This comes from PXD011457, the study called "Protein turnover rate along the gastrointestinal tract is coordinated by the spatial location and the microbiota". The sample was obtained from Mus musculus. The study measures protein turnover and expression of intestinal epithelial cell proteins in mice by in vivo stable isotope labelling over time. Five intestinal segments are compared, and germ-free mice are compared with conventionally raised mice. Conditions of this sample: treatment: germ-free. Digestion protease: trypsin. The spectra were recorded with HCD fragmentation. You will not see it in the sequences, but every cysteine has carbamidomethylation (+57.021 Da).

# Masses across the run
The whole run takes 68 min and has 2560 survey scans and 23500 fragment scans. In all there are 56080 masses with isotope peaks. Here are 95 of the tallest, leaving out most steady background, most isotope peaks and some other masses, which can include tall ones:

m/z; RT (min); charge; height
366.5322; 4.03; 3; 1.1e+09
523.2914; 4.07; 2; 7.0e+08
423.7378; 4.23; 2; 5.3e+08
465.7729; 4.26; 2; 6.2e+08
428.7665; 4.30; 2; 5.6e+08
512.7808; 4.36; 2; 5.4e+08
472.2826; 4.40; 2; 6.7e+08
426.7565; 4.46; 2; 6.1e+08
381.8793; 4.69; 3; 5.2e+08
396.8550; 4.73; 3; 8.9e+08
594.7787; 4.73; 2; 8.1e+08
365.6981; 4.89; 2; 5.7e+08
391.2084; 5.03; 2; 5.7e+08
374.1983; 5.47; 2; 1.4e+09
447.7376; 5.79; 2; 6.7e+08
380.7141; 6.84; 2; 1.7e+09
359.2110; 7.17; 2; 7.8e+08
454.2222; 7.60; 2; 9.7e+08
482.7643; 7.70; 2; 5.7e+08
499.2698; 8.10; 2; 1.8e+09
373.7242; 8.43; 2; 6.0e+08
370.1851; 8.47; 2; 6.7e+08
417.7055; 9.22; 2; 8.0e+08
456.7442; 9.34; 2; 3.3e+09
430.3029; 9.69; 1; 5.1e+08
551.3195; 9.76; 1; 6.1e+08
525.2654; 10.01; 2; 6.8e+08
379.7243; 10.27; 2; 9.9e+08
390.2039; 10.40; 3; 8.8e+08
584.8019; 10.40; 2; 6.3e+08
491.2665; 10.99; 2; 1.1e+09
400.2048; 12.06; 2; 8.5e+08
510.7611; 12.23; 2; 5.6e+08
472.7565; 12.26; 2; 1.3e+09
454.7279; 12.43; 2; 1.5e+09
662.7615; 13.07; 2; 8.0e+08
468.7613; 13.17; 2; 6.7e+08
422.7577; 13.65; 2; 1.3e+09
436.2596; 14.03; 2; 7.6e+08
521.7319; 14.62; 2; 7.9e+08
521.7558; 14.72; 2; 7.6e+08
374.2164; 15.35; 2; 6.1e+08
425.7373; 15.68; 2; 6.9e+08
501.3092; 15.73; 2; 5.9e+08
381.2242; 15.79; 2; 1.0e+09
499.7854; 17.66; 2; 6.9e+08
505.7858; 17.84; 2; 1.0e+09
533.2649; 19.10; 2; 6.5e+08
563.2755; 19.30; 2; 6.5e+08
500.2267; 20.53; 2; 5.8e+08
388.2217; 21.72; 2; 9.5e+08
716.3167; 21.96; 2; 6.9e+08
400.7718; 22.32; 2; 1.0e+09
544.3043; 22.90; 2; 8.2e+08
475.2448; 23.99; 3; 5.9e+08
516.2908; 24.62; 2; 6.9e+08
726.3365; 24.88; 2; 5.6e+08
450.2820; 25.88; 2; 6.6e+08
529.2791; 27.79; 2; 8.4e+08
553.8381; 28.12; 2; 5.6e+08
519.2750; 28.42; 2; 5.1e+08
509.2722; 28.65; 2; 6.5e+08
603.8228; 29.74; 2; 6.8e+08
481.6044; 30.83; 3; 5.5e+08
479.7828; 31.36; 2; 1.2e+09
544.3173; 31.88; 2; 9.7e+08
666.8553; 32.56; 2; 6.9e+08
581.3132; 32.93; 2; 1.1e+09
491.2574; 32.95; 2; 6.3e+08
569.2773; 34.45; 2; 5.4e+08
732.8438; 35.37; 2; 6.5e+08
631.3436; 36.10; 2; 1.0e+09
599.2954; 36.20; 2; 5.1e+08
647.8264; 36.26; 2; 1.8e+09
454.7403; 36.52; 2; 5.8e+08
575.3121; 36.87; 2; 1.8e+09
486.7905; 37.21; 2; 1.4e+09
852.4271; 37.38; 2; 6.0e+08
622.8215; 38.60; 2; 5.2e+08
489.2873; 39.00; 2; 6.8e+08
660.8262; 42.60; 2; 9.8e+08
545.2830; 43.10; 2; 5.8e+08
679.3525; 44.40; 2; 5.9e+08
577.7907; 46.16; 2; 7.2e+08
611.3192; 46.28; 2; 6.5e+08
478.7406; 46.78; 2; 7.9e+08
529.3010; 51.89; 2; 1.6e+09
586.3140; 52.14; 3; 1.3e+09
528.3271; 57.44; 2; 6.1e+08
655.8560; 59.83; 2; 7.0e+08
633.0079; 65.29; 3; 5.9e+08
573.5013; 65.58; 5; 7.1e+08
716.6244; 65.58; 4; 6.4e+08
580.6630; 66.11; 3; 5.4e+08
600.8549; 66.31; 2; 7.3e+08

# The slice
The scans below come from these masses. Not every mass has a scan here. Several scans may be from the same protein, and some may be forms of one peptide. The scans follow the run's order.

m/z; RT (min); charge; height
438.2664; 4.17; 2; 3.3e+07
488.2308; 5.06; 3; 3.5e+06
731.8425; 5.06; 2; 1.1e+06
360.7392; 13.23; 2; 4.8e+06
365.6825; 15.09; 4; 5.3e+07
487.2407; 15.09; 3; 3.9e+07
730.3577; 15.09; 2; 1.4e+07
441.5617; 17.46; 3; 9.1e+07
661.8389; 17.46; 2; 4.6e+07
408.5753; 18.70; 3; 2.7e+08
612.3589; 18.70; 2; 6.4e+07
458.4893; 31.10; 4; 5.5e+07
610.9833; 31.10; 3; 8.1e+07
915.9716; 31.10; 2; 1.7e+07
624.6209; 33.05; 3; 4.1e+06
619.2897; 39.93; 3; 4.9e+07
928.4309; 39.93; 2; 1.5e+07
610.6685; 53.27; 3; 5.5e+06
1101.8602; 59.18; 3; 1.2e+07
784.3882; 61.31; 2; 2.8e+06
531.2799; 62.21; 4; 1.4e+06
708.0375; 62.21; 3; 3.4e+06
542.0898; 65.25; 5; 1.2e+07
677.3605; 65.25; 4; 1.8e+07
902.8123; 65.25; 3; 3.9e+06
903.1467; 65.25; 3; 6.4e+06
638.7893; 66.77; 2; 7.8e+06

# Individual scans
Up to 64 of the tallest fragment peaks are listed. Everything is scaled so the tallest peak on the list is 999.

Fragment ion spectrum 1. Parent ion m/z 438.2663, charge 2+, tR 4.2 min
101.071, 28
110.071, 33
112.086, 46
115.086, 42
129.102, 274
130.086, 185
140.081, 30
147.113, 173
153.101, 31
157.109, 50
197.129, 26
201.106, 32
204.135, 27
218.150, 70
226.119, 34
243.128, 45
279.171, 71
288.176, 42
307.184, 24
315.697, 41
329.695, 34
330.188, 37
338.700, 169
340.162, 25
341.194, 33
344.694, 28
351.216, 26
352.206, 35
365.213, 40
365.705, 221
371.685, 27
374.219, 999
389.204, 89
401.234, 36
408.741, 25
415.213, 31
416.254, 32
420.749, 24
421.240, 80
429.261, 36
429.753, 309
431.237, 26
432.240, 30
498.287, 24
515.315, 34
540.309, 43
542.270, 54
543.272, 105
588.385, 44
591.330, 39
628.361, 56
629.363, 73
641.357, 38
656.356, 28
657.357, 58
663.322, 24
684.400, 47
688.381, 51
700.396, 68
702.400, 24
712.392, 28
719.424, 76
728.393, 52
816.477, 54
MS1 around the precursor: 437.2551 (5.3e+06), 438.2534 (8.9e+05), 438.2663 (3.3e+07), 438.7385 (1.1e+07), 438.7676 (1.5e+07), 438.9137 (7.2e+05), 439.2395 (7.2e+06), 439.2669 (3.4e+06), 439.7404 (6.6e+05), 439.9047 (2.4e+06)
Labelled peaks: 112.086 [immonium R-NH3]; 129.102 [y1-H2O+]; 130.086 [y1-NH3+]; 147.113 [y1+]; 218.150 [y2+]; 279.171 [b4++]; 329.695 [b5++]; 365.213 [b6++]; 401.234 [b3+]; 429.261 [precursor-H2O++]; 429.753 [precursor-NH3++]; 540.309 [b4-NH3+]; 588.385 [y5+]; 641.357 [b5-NH3+]; 702.400 [y6-NH3+]; 712.392 [b6-NH3+]; 719.424 [y6+]
Ranking: {"RMIRTAK": "99%"}

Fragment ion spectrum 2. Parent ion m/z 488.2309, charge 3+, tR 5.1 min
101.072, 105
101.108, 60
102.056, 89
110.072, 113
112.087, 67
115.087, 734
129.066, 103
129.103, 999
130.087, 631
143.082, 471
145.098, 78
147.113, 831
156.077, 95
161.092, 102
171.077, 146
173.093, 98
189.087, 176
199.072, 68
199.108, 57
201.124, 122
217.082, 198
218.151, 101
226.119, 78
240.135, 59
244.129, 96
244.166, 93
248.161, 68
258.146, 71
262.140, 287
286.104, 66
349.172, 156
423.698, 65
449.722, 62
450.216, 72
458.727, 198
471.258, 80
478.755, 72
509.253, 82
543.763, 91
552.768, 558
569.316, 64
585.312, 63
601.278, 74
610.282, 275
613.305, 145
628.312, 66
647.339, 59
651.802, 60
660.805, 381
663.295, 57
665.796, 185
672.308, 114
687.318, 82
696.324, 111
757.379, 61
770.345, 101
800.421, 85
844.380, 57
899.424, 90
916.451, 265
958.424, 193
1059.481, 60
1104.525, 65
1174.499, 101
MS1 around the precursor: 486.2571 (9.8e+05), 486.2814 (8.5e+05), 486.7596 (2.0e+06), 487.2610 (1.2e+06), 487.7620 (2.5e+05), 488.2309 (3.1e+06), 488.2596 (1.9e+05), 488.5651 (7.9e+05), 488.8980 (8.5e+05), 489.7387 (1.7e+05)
Labelled peaks: 101.072 [immonium Q]; 101.108 [immonium K]; 102.056 [immonium E]; 112.087 [immonium R-NH3]; 115.087 [a2+]; 129.103 [y1-H2O+]; 130.087 [y1-NH3+]; 143.082 [b2+]; 145.098 [int AT-CO]; 147.113 [y1+]; 161.092 [int ST-CO]; 171.077 [int ST-H2O]; 173.093 [int AT]; 189.087 [int ST]; 199.072 [int TD-H2O]; 199.108 [int TP]; 217.082 [int TD]; 226.119 [b3-H2O+]; 244.129 [b3+]; 262.140 [y2+]; 349.172 [y3+]; 449.722 [y8-H2O++]; 450.216 [y8-NH3++]; 458.727 [y8++]; 509.253 [y9++]; 543.763 [y10-H2O++]; 552.768 [y10++]; 601.278 [b12++]; 610.282 [y11++]; 651.802 [y12-H2O++]; 660.805 [y12++]; 663.295 [y6+]; 687.318 [y13-H2O++]; 696.324 [y13++]; 899.424 [y8-NH3+]; 916.451 [y8+]; 1104.525 [y10+]
Ranking: {"AATDSTPRGEQSDK": "99%"}

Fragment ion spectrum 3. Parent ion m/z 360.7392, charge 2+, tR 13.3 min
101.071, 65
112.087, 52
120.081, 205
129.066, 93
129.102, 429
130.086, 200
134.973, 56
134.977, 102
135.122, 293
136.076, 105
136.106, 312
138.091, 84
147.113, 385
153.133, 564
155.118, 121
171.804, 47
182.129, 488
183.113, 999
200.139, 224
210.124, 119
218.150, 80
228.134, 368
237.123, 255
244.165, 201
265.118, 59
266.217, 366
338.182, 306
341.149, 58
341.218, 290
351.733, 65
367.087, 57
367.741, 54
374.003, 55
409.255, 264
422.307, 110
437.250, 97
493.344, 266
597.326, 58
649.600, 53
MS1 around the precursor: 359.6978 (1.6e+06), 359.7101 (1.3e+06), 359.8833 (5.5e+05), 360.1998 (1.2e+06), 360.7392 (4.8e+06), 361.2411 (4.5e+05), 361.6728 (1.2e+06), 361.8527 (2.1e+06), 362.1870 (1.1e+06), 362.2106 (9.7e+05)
Labelled peaks: 101.071 [a1+]; 135.122 [y1-H2O+]; 136.106 [y1-NH3+]; 153.133 [y1+]; 200.139 [a2+]; 210.124 [b2-H2O+]; 228.134 [b2+]; 266.217 [y2+]; 338.182 [b4-H2O+]; 341.218 [int AGVI]; 351.733 [precursor-H2O++]; 422.307 [y4+]; 437.250 [b5-H2O+]; 493.344 [y5+]
Ranking: {"QVAGVIK[+6.0201]": "98%"}

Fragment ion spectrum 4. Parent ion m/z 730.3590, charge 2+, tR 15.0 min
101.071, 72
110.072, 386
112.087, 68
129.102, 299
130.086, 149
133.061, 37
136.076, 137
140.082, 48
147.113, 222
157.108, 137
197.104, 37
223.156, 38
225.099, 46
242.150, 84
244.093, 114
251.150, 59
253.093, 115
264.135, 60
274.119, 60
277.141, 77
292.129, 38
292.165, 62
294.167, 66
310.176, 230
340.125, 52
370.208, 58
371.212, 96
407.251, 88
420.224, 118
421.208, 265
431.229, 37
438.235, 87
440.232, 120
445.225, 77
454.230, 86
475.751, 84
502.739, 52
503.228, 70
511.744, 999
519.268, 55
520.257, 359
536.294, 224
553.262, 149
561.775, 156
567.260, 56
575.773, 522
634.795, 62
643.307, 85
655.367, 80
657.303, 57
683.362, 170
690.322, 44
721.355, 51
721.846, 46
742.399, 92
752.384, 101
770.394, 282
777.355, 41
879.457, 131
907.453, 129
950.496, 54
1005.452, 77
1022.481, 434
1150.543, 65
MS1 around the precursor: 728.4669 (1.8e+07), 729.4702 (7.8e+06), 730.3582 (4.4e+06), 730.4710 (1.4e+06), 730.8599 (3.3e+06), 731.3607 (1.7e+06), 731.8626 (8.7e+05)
Labelled peaks: 101.071 [immonium Q]; 110.072 [immonium H]; 112.087 [immonium R-NH3]; 129.102 [y1-H2O+]; 130.086 [y1-NH3+]; 136.076 [immonium Y]; 147.113 [y1+]; 197.104 [int SH-CO]; 223.156 [int HL-CO]; 225.099 [int SH]; 244.093 [int DQ]; 251.150 [int HL]; 253.093 [int HD]; 264.135 [int QY-CO]; 277.141 [b2-NH3+]; 292.129 [int QY]; 292.165 [y2-H2O+]; 294.167 [b2+]; 310.176 [y2+]; 340.125 [int SHD]; 407.251 [b3+]; 420.224 [y3-H2O+]; 421.208 [y3-NH3+]; 438.235 [y3+]; 445.225 [b7-H2O++]; 454.230 [b7++]; 502.739 [b8-H2O++]; 503.228 [b8-NH3++]; 511.744 [b8++]; 519.268 [b4-NH3+]; 536.294 [b4+]; 553.262 [y4+]; 567.260 [b9-NH3++]; 575.773 [b9++]; 643.307 [y10-H2O++]; 655.367 [a5+]; 657.303 [b10++]; 683.362 [b5+]; 690.322 [y5+]; 721.355 [precursor-H2O++]; 721.846 [precursor-NH3++]; 742.399 [a6+]; 752.384 [b6-H2O+]; 770.394 [b6+]; 777.355 [y6+]; 879.457 [a7+]; 907.453 [b7+]; 1005.452 [b8-NH3+]; 1022.481 [b8+]; 1150.543 [b9+]
Ranking: {"RHLEFSHDQYK": "99%"}

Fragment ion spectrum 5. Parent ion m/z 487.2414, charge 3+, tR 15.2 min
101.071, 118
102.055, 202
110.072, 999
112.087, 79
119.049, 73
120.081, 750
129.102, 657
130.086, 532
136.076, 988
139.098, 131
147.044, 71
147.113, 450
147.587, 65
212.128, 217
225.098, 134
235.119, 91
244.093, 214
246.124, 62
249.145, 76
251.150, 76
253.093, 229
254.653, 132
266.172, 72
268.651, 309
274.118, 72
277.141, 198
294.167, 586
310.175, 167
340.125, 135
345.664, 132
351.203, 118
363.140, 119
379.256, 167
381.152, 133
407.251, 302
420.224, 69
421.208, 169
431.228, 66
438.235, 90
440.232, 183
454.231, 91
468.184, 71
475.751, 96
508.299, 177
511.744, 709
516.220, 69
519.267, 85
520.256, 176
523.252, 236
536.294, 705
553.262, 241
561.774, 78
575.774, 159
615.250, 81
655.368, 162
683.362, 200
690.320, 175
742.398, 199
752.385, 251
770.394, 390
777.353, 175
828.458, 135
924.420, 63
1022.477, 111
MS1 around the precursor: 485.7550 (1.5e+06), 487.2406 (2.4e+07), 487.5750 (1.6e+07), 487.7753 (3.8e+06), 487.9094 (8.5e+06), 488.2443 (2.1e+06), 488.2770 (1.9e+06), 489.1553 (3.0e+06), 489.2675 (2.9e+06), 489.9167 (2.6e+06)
Same neutral mass as scan 4, at another charge and at about the same time. The peaks in common include scan 4's b8++, b9++, y1+, y2+, y3+, y4+, y5+ and y6+.
Labelled peaks: 101.071 [immonium Q]; 102.055 [immonium E]; 110.072 [immonium H]; 112.087 [immonium R-NH3]; 120.081 [immonium F]; 129.102 [y1-H2O+]; 130.086 [y1-NH3+]; 136.076 [immonium Y]; 147.113 [y1+]; 147.587 [b2++]; 225.098 [int SH]; 244.093 [int DQ]; 251.150 [int HL]; 253.093 [int HD]; 266.172 [a2+]; 268.651 [b4++]; 277.141 [b2-NH3+]; 294.167 [b2+]; 310.175 [y2+]; 340.125 [int SHD]; 345.664 [y5++]; 379.256 [a3+]; 381.152 [int HDQ]; 407.251 [b3+]; 420.224 [y3-H2O+]; 421.208 [y3-NH3+]; 438.235 [y3+]; 454.231 [b7++]; 468.184 [int SHDQ]; 508.299 [a4+]; 511.744 [b8++]; 519.267 [b4-NH3+]; 536.294 [b4+]; 553.262 [y4+]; 575.774 [b9++]; 655.368 [a5+]; 683.362 [b5+]; 690.320 [y5+]; 742.398 [a6+]; 752.385 [b6-H2O+]; 770.394 [b6+]; 777.353 [y6+]; 924.420 [y7+]; 1022.477 [b8+]
Ranking: {"RHLEFSHDQYK": "99%"}

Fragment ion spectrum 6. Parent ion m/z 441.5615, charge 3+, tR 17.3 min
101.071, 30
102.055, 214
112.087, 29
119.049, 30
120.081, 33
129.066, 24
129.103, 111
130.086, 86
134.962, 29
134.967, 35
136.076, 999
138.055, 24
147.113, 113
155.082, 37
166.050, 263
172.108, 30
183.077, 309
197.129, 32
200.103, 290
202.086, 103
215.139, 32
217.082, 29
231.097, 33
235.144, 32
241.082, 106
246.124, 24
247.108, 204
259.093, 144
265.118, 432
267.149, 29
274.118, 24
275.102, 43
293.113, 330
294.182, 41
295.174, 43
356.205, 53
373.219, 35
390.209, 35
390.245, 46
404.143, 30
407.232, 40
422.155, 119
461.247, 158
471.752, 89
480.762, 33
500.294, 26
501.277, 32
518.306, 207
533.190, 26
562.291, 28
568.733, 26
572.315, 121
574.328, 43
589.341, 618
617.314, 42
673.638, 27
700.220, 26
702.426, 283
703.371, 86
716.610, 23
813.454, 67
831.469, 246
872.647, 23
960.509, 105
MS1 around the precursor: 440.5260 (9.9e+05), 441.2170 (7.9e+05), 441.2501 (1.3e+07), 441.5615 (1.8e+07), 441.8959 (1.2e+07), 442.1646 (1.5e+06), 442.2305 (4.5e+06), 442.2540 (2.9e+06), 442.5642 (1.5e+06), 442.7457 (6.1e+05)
Labelled peaks: 101.071 [immonium Q]; 102.055 [immonium E]; 112.087 [immonium R-NH3]; 129.103 [y1-H2O+]; 130.086 [y1-NH3+]; 136.076 [immonium Y]; 147.113 [y1+]; 172.108 [a2+]; 183.077 [b2-NH3+]; 200.103 [b2+]; 231.097 [int EE-CO]; 241.082 [int EE-H2O]; 259.093 [int EE]; 265.118 [int YE-CO]; 275.102 [int YE-H2O]; 293.113 [int YE]; 295.174 [y5++]; 356.205 [int AQR]; 373.219 [y3-NH3+]; 390.245 [y3+]; 404.143 [int YEE-H2O]; 407.232 [y7-H2O++]; 422.155 [int YEE]; 471.752 [y8-H2O++]; 480.762 [y8++]; 500.294 [y4-H2O+]; 501.277 [y4-NH3+]; 518.306 [y4+]; 562.291 [y9++]; 572.315 [y5-NH3+]; 589.341 [y5+]; 617.314 [y10-H2O++]; 702.426 [y6+]; 813.454 [y7-H2O+]; 831.469 [y7+]; 960.509 [y8+]
Ranking: {"AQYEEIAQRSK": "99%"}

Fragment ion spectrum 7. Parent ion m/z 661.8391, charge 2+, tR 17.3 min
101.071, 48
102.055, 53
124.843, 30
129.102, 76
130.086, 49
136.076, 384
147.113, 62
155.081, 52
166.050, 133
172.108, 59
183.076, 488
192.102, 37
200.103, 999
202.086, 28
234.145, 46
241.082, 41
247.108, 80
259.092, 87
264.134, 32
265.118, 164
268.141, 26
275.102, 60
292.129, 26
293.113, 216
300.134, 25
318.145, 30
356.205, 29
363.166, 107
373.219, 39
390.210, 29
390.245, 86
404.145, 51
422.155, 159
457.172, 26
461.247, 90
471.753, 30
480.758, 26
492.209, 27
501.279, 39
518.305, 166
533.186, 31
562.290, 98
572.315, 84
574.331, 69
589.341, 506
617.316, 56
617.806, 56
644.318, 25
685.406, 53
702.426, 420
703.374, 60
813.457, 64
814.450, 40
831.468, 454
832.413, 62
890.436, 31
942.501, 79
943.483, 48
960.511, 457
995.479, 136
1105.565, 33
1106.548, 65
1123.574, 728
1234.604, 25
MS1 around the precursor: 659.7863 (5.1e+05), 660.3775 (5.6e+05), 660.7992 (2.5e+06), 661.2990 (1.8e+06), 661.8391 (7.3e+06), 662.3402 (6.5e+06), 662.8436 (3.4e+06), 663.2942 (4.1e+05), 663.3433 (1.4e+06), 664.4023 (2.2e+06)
The same neutral mass as scan 6, at another charge and at about the same time. The peaks in common include that scan's y3+, y4+, y5+, y6+, y7+, y8+, y8++ and y9++.
Labelled peaks: 101.071 [immonium Q]; 102.055 [immonium E]; 129.102 [y1-H2O+]; 130.086 [y1-NH3+]; 136.076 [immonium Y]; 147.113 [y1+]; 172.108 [a2+]; 183.076 [b2-NH3+]; 200.103 [b2+]; 234.145 [y2+]; 241.082 [int EE-H2O]; 259.092 [int EE]; 264.134 [int QY-CO]; 265.118 [int YE-CO]; 275.102 [int YE-H2O]; 292.129 [int QY]; 293.113 [int YE]; 356.205 [int AQR]; 363.166 [b3+]; 373.219 [y3-NH3+]; 390.245 [y3+]; 404.145 [int YEE-H2O]; 422.155 [int YEE]; 471.753 [y8-H2O++]; 480.758 [y8++]; 492.209 [b4+]; 501.279 [y4-NH3+]; 518.305 [y4+]; 562.290 [y9++]; 572.315 [y5-NH3+]; 589.341 [y5+]; 617.316 [y10-H2O++]; 617.806 [y10-NH3++]; 685.406 [y6-NH3+]; 702.426 [y6+]; 813.457 [y7-H2O+]; 831.468 [y7+]; 942.501 [y8-H2O+]; 943.483 [y8-NH3+]; 960.511 [y8+]; 1105.565 [y9-H2O+]; 1106.548 [y9-NH3+]; 1123.574 [y9+]; 1234.604 [y10-NH3+]
Ranking: {"AQYEEIAQRSK": "99%"}

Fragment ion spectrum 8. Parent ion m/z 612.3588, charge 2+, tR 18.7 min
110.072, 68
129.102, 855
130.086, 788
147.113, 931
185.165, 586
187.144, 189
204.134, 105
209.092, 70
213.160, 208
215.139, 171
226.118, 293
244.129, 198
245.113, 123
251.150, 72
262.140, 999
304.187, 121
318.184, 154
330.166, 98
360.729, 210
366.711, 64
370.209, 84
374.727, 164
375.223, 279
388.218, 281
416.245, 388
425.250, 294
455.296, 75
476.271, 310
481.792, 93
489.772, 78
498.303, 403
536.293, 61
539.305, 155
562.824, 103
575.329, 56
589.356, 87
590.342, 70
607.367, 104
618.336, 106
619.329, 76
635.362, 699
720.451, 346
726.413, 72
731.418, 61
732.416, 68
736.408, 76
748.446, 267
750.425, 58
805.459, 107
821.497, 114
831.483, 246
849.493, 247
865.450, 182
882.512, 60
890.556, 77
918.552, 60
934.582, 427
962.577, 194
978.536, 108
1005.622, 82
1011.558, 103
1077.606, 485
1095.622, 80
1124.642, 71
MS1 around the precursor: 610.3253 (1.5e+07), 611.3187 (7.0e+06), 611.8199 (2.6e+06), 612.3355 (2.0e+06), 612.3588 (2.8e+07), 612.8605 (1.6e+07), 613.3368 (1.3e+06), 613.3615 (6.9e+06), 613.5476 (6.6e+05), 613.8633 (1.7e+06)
Labelled peaks: 110.072 [immonium H]; 129.102 [y1-H2O+]; 130.086 [y1-NH3+]; 147.113 [y1+]; 185.165 [a2+]; 187.144 [int IT-CO]; 213.160 [b2+]; 215.139 [int IT]; 244.129 [y2-H2O+]; 245.113 [y2-NH3+]; 251.150 [int HI]; 262.140 [y2+]; 318.184 [b5++]; 330.166 [int TLD]; 374.727 [b6++]; 375.223 [y3+]; 416.245 [b7-H2O++]; 425.250 [b7++]; 476.271 [y4+]; 481.792 [b8++]; 498.303 [b4+]; 536.293 [int LERH]; 539.305 [b9++]; 562.824 [y9++]; 589.356 [y5+]; 607.367 [a5+]; 618.336 [b5-NH3+]; 635.362 [b5+]; 720.451 [a6+]; 726.413 [y6+]; 731.418 [b6-NH3+]; 748.446 [b6+]; 821.497 [a7+]; 831.483 [b7-H2O+]; 849.493 [b7+]; 882.512 [y7+]; 934.582 [a8+]; 962.577 [b8+]; 1011.558 [y8+]; 1077.606 [b9+]; 1124.642 [y9+]
Ranking: {"VLERHITLDK": "99%"}

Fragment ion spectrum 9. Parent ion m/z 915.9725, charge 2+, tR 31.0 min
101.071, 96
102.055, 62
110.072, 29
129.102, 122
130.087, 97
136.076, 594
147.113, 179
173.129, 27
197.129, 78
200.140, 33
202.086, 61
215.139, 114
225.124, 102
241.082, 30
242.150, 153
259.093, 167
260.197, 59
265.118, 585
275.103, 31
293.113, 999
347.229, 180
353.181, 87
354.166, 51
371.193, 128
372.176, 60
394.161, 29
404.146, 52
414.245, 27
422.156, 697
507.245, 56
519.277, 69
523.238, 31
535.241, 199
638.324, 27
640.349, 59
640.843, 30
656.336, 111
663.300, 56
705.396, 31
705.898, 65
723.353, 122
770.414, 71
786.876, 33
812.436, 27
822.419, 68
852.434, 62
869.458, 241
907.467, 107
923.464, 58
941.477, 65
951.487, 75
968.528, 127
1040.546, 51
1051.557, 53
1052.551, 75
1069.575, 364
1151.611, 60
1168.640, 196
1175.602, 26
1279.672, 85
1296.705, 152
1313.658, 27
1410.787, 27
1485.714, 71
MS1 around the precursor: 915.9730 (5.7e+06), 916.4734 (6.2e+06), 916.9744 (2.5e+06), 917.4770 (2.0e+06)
Labelled peaks: 101.071 [immonium Q]; 102.055 [immonium E]; 110.072 [immonium H]; 129.102 [y1-H2O+]; 130.087 [y1-NH3+]; 136.076 [immonium Y]; 147.113 [y1+]; 241.082 [int EE-H2O]; 242.150 [int LQ]; 259.093 [int EE]; 260.197 [y2+]; 265.118 [a2+]; 275.103 [b2-H2O+]; 293.113 [b2+]; 347.229 [y3+]; 353.181 [int ELQ-H2O]; 354.166 [int EEL-H2O]; 371.193 [int ELQ]; 372.176 [int EEL]; 394.161 [a3+]; 404.146 [b3-H2O+]; 414.245 [int TVGR]; 422.156 [b3+]; 507.245 [a4+]; 519.277 [y5+]; 535.241 [b4+]; 638.324 [y6-H2O+]; 656.336 [y6+]; 663.300 [b5+]; 705.396 [y13++]; 812.436 [y7+]; 852.434 [y8-NH3+]; 869.458 [y8+]; 968.528 [y9+]; 1051.557 [y10-H2O+]; 1052.551 [y10-NH3+]; 1069.575 [y10+]; 1151.611 [y11-NH3+]; 1168.640 [y11+]; 1175.602 [b10+]; 1279.672 [y12-NH3+]; 1296.705 [y12+]
Ranking: {"YEELQVTVGRHGDSLK": "99%"}

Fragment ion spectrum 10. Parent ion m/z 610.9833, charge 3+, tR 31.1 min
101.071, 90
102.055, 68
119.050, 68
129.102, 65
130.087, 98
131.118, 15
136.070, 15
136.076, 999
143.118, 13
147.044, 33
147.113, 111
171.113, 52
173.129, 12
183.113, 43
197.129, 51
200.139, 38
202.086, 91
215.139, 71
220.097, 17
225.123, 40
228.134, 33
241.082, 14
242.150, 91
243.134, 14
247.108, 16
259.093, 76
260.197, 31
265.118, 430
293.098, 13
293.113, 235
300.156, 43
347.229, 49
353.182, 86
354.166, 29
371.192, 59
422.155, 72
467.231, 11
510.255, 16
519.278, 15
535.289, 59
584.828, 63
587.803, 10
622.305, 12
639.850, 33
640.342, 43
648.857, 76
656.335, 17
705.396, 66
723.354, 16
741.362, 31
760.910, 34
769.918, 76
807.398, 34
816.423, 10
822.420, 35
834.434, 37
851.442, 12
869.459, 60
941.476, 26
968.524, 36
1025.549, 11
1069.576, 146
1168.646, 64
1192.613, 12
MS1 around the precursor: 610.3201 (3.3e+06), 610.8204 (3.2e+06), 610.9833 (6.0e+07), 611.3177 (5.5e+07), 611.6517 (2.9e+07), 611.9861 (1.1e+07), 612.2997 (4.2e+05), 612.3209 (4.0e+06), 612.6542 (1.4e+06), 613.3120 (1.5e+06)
The same neutral mass as scan 9, in a different charge state and at about the same time. The peaks in common include that scan's y3+, y5+, y6+, y8+, y9+, y10+, y11+ and y13++.
Labelled peaks: 101.071 [immonium Q]; 102.055 [immonium E]; 129.102 [y1-H2O+]; 130.087 [y1-NH3+]; 136.076 [immonium Y]; 147.113 [y1+]; 200.139 [int QV-CO]; 215.139 [int EL-CO]; 225.123 [int EL-H2O]; 228.134 [int QV]; 241.082 [int EE-H2O]; 242.150 [int LQ]; 243.134 [int EL]; 259.093 [int EE]; 260.197 [y2+]; 265.118 [a2+]; 293.113 [b2+]; 347.229 [y3+]; 353.182 [int ELQ-H2O]; 371.192 [int ELQ]; 422.155 [b3+]; 519.278 [y5+]; 535.289 [y10++]; 584.828 [y11++]; 639.850 [y12-H2O++]; 640.342 [y12-NH3++]; 648.857 [y12++]; 656.335 [y6+]; 705.396 [y13++]; 760.910 [y14-H2O++]; 769.918 [y14++]; 834.434 [y15++]; 851.442 [y8-H2O+]; 869.459 [y8+]; 968.524 [y9+]; 1069.576 [y10+]; 1168.646 [y11+]
Ranking: {"YEELQVTVGRHGDSLK": "99%"}

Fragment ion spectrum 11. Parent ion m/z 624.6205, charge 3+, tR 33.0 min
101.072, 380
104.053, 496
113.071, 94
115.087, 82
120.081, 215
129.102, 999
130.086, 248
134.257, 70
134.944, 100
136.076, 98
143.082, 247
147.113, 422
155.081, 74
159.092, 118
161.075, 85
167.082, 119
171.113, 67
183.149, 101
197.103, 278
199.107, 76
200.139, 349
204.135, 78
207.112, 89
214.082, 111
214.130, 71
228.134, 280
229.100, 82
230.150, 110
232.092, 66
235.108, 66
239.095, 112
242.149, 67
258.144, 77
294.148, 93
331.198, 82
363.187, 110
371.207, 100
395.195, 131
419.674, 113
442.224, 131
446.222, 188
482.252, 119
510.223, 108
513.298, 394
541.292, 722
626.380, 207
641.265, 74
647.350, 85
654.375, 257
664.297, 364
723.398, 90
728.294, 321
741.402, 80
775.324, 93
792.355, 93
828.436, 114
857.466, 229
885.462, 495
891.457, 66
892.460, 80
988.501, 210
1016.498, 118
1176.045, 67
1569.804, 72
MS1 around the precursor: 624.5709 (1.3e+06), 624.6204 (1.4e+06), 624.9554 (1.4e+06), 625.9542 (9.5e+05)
Labelled peaks: 101.072 [immonium Q]; 104.053 [immonium M]; 129.102 [y1-H2O+]; 130.086 [y1-NH3+]; 147.113 [y1+]; 197.103 [b2-NH3+]; 214.082 [int SSG-H2O]; 214.130 [b2+]; 230.150 [y2-CH4SO+]; 232.092 [int SSG]; 294.148 [y2+]; 331.198 [y3-CH4SO+]; 371.207 [b7++]; 395.195 [y3+]; 419.674 [y7-H2O++]; 442.224 [b4+]; 446.222 [y4-CH4SO+]; 510.223 [y4+]; 513.298 [a5+]; 541.292 [b5+]; 626.380 [a6+]; 641.265 [y5+]; 654.375 [b6+]; 664.297 [y6-CH4SO+]; 723.398 [b7-H2O+]; 728.294 [y6+]; 741.402 [b7+]; 792.355 [y7-CH4SO+]; 828.436 [b8+]; 857.466 [a9+]; 885.462 [b9+]; 988.501 [a10+]; 1016.498 [b10+]
Ranking: {"GRPMVISSGMQSMDTM[+15.9949]K": "99%"}

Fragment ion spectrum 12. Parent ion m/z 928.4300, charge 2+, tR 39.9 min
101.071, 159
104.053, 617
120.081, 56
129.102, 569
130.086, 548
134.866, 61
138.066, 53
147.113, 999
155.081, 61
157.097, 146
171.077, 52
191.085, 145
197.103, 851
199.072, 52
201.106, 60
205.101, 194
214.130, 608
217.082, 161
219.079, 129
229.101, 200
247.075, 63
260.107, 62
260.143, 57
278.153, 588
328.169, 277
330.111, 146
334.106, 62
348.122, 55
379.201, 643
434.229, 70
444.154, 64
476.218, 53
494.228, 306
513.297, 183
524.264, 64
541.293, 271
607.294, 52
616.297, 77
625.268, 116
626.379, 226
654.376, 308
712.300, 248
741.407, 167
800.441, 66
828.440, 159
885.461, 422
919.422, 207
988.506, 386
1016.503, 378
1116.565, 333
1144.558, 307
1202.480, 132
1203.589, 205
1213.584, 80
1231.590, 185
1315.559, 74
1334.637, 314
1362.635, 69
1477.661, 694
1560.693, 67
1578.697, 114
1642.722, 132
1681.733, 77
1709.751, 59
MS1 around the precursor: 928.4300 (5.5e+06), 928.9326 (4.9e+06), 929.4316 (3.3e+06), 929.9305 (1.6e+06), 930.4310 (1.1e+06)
Against scan 11, the neutral mass is about 15.99 Da lighter. Shared peaks include that scan's b2+, b5+, b6+, b7+, b8+, b9+, b10+ and y1+. Moved by the same mass: that scan's y2+ to 278.153, y3+ to 379.201, y4+ to 494.228, y5+ to 625.268, y6+ to 712.300.
Labelled peaks: 101.071 [immonium Q]; 104.053 [immonium M]; 129.102 [y1-H2O+]; 130.086 [y1-NH3+]; 147.113 [y1+]; 191.085 [int SM-CO]; 197.103 [b2-NH3+]; 199.072 [int DT-H2O]; 201.106 [int PM-CO]; 214.130 [b2+]; 217.082 [int DT]; 219.079 [int SM]; 229.101 [int PM]; 247.075 [int MD]; 260.107 [int MQ]; 260.143 [y2-H2O+]; 278.153 [y2+]; 328.169 [int PMV]; 330.111 [int MDT-H2O]; 334.106 [int SMD]; 348.122 [int MDT]; 379.201 [y3+]; 434.229 [b9-H2O++]; 476.218 [y4-H2O+]; 494.228 [y4+]; 513.297 [a5+]; 524.264 [b5-NH3+]; 541.293 [b5+]; 607.294 [b12-H2O++]; 616.297 [b12++]; 625.268 [y5+]; 626.379 [a6+]; 654.376 [b6+]; 712.300 [y6+]; 741.407 [b7+]; 800.441 [a8+]; 828.440 [b8+]; 885.461 [b9+]; 919.422 [precursor-H2O++]; 988.506 [a10+]; 1016.503 [b10+]; 1116.565 [a11+]; 1144.558 [b11+]; 1202.480 [y11+]; 1213.584 [b12-H2O+]; 1231.590 [b12+]; 1315.559 [y12+]; 1334.637 [a13+]; 1362.635 [b13+]; 1477.661 [b14+]; 1560.693 [b15-H2O+]; 1578.697 [b15+]; 1642.722 [y15+]; 1709.751 [b16+]
Ranking: {"GRPMVISSGMQSMDTMK": "99%"}

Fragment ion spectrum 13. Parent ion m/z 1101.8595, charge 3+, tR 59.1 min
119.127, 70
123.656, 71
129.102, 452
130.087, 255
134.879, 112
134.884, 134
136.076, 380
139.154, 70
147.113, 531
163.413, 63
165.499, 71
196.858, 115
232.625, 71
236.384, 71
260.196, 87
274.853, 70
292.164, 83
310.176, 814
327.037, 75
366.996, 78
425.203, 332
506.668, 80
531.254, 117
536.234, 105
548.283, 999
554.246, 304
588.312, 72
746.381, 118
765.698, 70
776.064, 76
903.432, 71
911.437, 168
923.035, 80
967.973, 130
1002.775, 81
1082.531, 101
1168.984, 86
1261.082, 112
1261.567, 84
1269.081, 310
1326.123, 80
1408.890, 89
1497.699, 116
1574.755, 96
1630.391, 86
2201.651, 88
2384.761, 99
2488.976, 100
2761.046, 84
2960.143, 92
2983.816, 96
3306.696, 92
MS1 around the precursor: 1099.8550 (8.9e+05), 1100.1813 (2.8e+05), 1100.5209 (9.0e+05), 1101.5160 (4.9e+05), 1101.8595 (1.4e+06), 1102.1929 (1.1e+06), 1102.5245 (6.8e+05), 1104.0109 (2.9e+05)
Labelled peaks: 129.102 [y1-H2O+]; 130.087 [y1-NH3+]; 136.076 [immonium Y]; 147.113 [y1+]; 292.164 [y2-H2O+]; 310.176 [y2+]; 425.203 [y3+]; 531.254 [b4-NH3+]; 536.234 [y4-H2O+]; 548.283 [b4+]; 554.246 [y4+]; 588.312 [b10++]; 746.381 [b13++]; 911.437 [b16++]; 967.973 [b17++]; 1269.081 [b22++]
Ranking: {"RYLDGLTAERTSQNSELNNMQDLVEDYK at M+1": "85%"}

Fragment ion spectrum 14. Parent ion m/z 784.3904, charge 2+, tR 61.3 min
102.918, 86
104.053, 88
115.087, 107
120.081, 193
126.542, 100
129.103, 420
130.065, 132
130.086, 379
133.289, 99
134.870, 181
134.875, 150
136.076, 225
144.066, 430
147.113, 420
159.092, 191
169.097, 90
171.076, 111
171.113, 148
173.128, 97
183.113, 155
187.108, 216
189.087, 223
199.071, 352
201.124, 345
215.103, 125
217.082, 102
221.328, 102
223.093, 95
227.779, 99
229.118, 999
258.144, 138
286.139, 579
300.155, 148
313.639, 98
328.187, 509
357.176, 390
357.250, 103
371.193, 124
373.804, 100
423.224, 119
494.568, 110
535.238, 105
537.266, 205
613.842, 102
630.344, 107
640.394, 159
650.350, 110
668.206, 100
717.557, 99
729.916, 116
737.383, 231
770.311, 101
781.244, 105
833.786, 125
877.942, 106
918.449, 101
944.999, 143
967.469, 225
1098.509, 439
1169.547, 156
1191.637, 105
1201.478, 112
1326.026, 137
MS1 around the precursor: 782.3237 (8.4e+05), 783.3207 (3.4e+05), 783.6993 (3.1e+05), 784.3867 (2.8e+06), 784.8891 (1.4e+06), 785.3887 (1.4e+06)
Labelled peaks: 104.053 [immonium M]; 120.081 [immonium F]; 129.103 [y1-H2O+]; 130.086 [y1-NH3+]; 147.113 [y1+]; 201.124 [a2+]; 229.118 [b2+]; 258.144 [y2-H2O+]; 286.139 [int DVA]; 328.187 [b3+]; 357.176 [int DVAA]; 423.224 [y3+]; 537.266 [y4+]; 650.350 [y5+]; 737.383 [y6+]; 967.469 [y8+]; 1098.509 [y9+]; 1169.547 [y10+]
Ranking: {"LDVAAMTESLNFEK": "99%"}

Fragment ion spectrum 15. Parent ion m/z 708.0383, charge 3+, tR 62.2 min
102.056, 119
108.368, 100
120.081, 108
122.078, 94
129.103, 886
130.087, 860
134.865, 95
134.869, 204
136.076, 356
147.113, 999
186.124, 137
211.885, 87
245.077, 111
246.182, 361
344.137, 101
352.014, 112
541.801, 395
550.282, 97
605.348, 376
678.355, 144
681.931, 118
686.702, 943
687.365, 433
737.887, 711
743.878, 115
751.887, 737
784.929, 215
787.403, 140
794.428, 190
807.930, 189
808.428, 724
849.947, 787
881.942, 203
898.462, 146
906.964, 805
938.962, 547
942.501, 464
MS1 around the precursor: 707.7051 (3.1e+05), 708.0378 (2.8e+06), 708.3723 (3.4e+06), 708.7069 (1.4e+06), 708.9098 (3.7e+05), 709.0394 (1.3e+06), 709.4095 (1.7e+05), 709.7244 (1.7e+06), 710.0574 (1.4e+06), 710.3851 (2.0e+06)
Labelled peaks: 102.056 [a1+]; 129.103 [y1-H2O+]; 130.087 [y1-NH3+]; 136.076 [immonium Y]; 147.113 [y1+]; 245.077 [b2+]; 246.182 [y2+]; 541.801 [b9++]; 678.355 [b11-H2O++]; 686.702 [precursor-CH4SO+++]; 687.365 [b11++]; 751.887 [b12++]; 808.428 [b13++]; 881.942 [b14++]; 938.962 [b15++]
Ranking: {"EDLARLLRDYQELM[+15.9949]NVK": "99%"}

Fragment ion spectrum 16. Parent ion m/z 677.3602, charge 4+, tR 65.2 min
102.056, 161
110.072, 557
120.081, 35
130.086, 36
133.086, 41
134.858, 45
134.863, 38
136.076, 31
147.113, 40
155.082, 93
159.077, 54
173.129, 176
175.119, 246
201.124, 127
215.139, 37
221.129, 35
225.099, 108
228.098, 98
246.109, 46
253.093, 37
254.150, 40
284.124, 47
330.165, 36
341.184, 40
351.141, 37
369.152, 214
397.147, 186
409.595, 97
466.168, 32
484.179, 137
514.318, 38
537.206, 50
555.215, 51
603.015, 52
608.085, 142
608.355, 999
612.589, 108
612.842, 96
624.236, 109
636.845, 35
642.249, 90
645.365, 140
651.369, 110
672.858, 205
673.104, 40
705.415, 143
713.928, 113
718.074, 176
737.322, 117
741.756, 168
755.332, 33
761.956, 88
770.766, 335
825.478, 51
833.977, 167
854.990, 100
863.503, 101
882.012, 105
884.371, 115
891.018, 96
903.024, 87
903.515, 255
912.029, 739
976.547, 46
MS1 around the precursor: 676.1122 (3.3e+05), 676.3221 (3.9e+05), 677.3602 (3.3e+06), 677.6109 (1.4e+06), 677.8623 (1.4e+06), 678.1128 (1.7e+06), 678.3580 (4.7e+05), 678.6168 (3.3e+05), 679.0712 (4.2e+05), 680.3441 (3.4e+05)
Labelled peaks: 102.056 [immonium E]; 110.072 [immonium H]; 155.082 [int PG]; 159.077 [int SA]; 173.129 [int SL-CO]; 175.119 [y1+]; 201.124 [int SL]; 225.099 [int HS]; 228.098 [int SAS-H2O]; 246.109 [int SAS]; 253.093 [int DH]; 284.124 [int EPG]; 330.165 [int SLE]; 369.152 [a4+]; 397.147 [b4+]; 409.595 [y10+++]; 466.168 [b5-H2O+]; 484.179 [b5+]; 537.206 [b6-H2O+]; 555.215 [b6+]; 608.355 [y16+++]; 612.589 [y22++++]; 612.842 [y22++++ M+1]; 624.236 [b7-H2O+]; 642.249 [b7+]; 651.369 [y17+++]; 672.858 [precursor-H2O++++]; 673.104 [precursor-NH3++++]; 705.415 [y12-NH3++]; 713.928 [y12++]; 718.074 [y19+++]; 737.322 [b8-H2O+]; 741.756 [y20+++]; 755.332 [b8+]; 761.956 [y13-NH3++]; 770.766 [y21+++]; 854.990 [y15-NH3++]; 863.503 [y15++]; 884.371 [b9+]; 903.024 [y16-H2O++]; 903.515 [y16-NH3++]; 912.029 [y16++]; 976.547 [y17++]
Ranking: {"GSDHSASLEPGELAELVRSVRLVER": "90%"}

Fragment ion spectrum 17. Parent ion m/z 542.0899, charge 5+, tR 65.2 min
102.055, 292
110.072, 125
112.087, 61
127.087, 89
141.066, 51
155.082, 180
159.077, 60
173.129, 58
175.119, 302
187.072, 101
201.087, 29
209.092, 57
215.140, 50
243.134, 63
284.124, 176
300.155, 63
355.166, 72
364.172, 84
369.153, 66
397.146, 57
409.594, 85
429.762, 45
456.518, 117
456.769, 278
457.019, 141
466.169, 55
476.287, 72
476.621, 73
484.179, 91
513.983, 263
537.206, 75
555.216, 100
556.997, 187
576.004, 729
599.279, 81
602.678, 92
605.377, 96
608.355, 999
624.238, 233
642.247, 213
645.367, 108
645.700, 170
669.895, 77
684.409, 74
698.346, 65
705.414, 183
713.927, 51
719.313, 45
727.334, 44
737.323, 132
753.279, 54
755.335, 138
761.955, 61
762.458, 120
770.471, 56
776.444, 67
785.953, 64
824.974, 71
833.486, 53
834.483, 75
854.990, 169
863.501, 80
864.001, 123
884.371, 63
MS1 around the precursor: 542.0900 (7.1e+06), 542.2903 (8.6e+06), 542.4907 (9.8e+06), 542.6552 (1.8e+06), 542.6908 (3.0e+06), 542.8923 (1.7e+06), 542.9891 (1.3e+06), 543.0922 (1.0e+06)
Same neutral mass as scan 16, at another charge and at about the same time. The peaks in common include scan 16's b7+, b8+, b9+, y1+, y10+++, y12++, y15++ and y16+++.
Labelled peaks: 102.055 [immonium E]; 110.072 [immonium H]; 112.087 [immonium R-NH3]; 127.087 [int PG-CO]; 141.066 [int SA-H2O]; 155.082 [int PG]; 159.077 [int SA]; 175.119 [y1+]; 187.072 [int GE]; 201.087 [int AE]; 215.140 [int LE-CO]; 243.134 [int LE]; 284.124 [int EPG]; 300.155 [int GEL]; 369.153 [a4+]; 397.146 [b4+]; 409.594 [y10+++]; 429.762 [y7++]; 466.169 [b5-H2O+]; 476.287 [y12+++]; 476.621 [y12+++ M+1]; 484.179 [b5+]; 513.983 [y13+++]; 537.206 [b6-H2O+]; 555.216 [b6+]; 556.997 [y14+++]; 576.004 [y15+++]; 605.377 [y10-NH3++]; 608.355 [y16+++]; 624.238 [b7-H2O+]; 642.247 [b7+]; 669.895 [y11-NH3++]; 705.414 [y12-NH3++]; 713.927 [y12++]; 727.334 [a8+]; 737.323 [b8-H2O+]; 755.335 [b8+]; 761.955 [y13-NH3++]; 770.471 [y13++]; 854.990 [y15-NH3++]; 863.501 [y15++]; 864.001 [y15++ M+1]; 884.371 [b9+]
Ranking: {"GSDHSASLEPGELAELVRSVRLVER": "99%"}

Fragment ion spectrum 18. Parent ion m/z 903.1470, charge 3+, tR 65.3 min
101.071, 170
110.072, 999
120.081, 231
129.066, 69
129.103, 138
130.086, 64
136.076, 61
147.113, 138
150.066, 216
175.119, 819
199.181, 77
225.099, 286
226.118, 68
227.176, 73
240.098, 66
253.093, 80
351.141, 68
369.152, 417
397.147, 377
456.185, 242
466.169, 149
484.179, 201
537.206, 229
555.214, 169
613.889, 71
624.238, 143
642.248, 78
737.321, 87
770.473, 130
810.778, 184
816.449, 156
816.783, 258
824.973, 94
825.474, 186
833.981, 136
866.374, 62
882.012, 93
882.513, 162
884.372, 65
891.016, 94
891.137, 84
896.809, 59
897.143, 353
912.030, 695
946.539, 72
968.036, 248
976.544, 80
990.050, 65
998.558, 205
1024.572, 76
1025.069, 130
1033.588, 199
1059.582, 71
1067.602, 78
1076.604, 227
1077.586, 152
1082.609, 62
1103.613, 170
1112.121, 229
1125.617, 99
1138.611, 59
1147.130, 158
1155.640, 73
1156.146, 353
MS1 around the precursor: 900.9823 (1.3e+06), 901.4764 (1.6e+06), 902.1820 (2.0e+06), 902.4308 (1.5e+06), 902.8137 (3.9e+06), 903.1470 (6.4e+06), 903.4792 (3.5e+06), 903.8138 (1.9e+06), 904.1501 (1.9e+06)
Labelled peaks: 110.072 [immonium H]; 175.119 [y1+]; 225.099 [int HS]; 253.093 [int DH]; 369.152 [a4+]; 397.147 [b4+]; 456.185 [a5+]; 466.169 [b5-H2O+]; 484.179 [b5+]; 537.206 [b6-H2O+]; 555.214 [b6+]; 613.889 [y10++]; 624.238 [b7-H2O+]; 642.248 [b7+]; 737.321 [b8-H2O+]; 770.473 [y13++]; 816.449 [y22+++]; 816.783 [y22+++ M+1]; 866.374 [b9-H2O+]; 884.372 [b9+]; 896.809 [precursor-H2O+++]; 897.143 [precursor-NH3+++]; 912.030 [y16++]; 968.036 [y17-NH3++]; 976.544 [y17++]; 1024.572 [y18-NH3++]; 1025.069 [y18-NH3++ M+1]; 1067.602 [y19-H2O++]; 1076.604 [y19++]; 1103.613 [y20-NH3++]; 1112.121 [y20++]; 1147.130 [y21-NH3++]; 1155.640 [y21++]; 1156.146 [y21++ M+1]
Ranking: {"GSDHSASLEPGELAELVRSVRLVER at M+1": "90%"}

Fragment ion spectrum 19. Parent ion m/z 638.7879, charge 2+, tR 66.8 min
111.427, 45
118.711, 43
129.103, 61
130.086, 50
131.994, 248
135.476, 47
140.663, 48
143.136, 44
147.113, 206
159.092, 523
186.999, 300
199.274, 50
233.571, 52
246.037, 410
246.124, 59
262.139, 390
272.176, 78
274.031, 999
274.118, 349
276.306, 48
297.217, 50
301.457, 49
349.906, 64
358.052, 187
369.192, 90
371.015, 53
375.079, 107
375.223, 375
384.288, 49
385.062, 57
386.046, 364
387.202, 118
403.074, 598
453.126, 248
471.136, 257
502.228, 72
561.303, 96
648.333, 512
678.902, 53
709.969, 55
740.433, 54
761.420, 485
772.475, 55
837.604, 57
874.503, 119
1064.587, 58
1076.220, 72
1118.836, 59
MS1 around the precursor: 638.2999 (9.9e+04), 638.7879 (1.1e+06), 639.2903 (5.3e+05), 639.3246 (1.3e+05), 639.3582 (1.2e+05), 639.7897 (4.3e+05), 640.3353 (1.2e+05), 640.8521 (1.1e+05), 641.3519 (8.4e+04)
Labelled peaks: 129.103 [y1-H2O+]; 130.086 [y1-NH3+]; 147.113 [y1+]; 262.139 [y2+]; 375.223 [y3+]
Ranking: {"KCCPGSPDIDK": "35%"}

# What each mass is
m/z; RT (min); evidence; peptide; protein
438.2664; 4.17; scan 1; RMIRTAK; Nans
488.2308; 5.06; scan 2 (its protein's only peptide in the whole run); AATDSTPRGEQSDK; Jpt2 (rests on one peptide)
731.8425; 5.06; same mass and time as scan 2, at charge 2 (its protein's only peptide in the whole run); AATDSTPRGEQSDK; Jpt2 (rests on one peptide)
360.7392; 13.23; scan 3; QVAGVIK[+6.0201]; Mttp
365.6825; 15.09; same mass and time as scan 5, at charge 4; RHLEFSHDQYK; Nans
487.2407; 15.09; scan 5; RHLEFSHDQYK; Nans
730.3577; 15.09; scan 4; RHLEFSHDQYK; Nans
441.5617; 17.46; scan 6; AQYEEIAQRSK; KRT2 of Homo sapiens (or a close relative), a contaminant
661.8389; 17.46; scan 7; AQYEEIAQRSK; KRT2 of Homo sapiens (or a close relative), a contaminant
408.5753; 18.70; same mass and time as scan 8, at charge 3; VLERHITLDK; Nans
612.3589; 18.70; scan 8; VLERHITLDK; Nans
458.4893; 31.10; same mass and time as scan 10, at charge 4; YEELQVTVGRHGDSLK; KRT2 of Homo sapiens (or a close relative), a contaminant
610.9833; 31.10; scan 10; YEELQVTVGRHGDSLK; KRT2 of Homo sapiens (or a close relative), a contaminant
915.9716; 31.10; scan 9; YEELQVTVGRHGDSLK; KRT2 of Homo sapiens (or a close relative), a contaminant
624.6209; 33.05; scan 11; GRPMVISSGMQSMDTM[+15.9949]K; Nans
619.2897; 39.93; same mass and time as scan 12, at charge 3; GRPMVISSGMQSMDTMK; Nans
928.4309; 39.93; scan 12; GRPMVISSGMQSMDTMK; Nans
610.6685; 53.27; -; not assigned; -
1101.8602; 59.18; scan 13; RYLDGLTAERTSQNSELNNMQDLVEDYK at M+1; KRT2 of Homo sapiens (or a close relative), a contaminant
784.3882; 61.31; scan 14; LDVAAMTESLNFEK; Esrp1
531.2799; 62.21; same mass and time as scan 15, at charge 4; EDLARLLRDYQELM[+15.9949]NVK; KRT2 of Homo sapiens (or a close relative), a contaminant
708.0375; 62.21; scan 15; EDLARLLRDYQELM[+15.9949]NVK; KRT2 of Homo sapiens (or a close relative), a contaminant
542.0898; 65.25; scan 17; GSDHSASLEPGELAELVRSVRLVER; Nans
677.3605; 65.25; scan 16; GSDHSASLEPGELAELVRSVRLVER; Nans
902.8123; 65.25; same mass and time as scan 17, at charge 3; GSDHSASLEPGELAELVRSVRLVER; Nans
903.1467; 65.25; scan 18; GSDHSASLEPGELAELVRSVRLVER at M+1; Nans
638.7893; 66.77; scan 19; KCCPGSPDIDK (only a guess); Esrp1, if the peptide is right

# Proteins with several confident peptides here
- Scans 1, 4, 5, 8, 11, 12, 16, 17 and 18: 5 peptides of N-acetylneuraminate-9-phosphate synthase (Nans, Q99J77). These scans cover residues 38-44, 86-96, 150-166, 234-243 and 247-271 of its 359 residues.
- Scans 6, 7, 9, 10, 13 and 15: 4 peptides of Keratin, type II cytoskeletal 2 epidermal (KRT2, P35908, Homo sapiens), a common contaminant. These scans cover residues 238-265, 354-364, 375-390 and 454-470 of its 639 residues.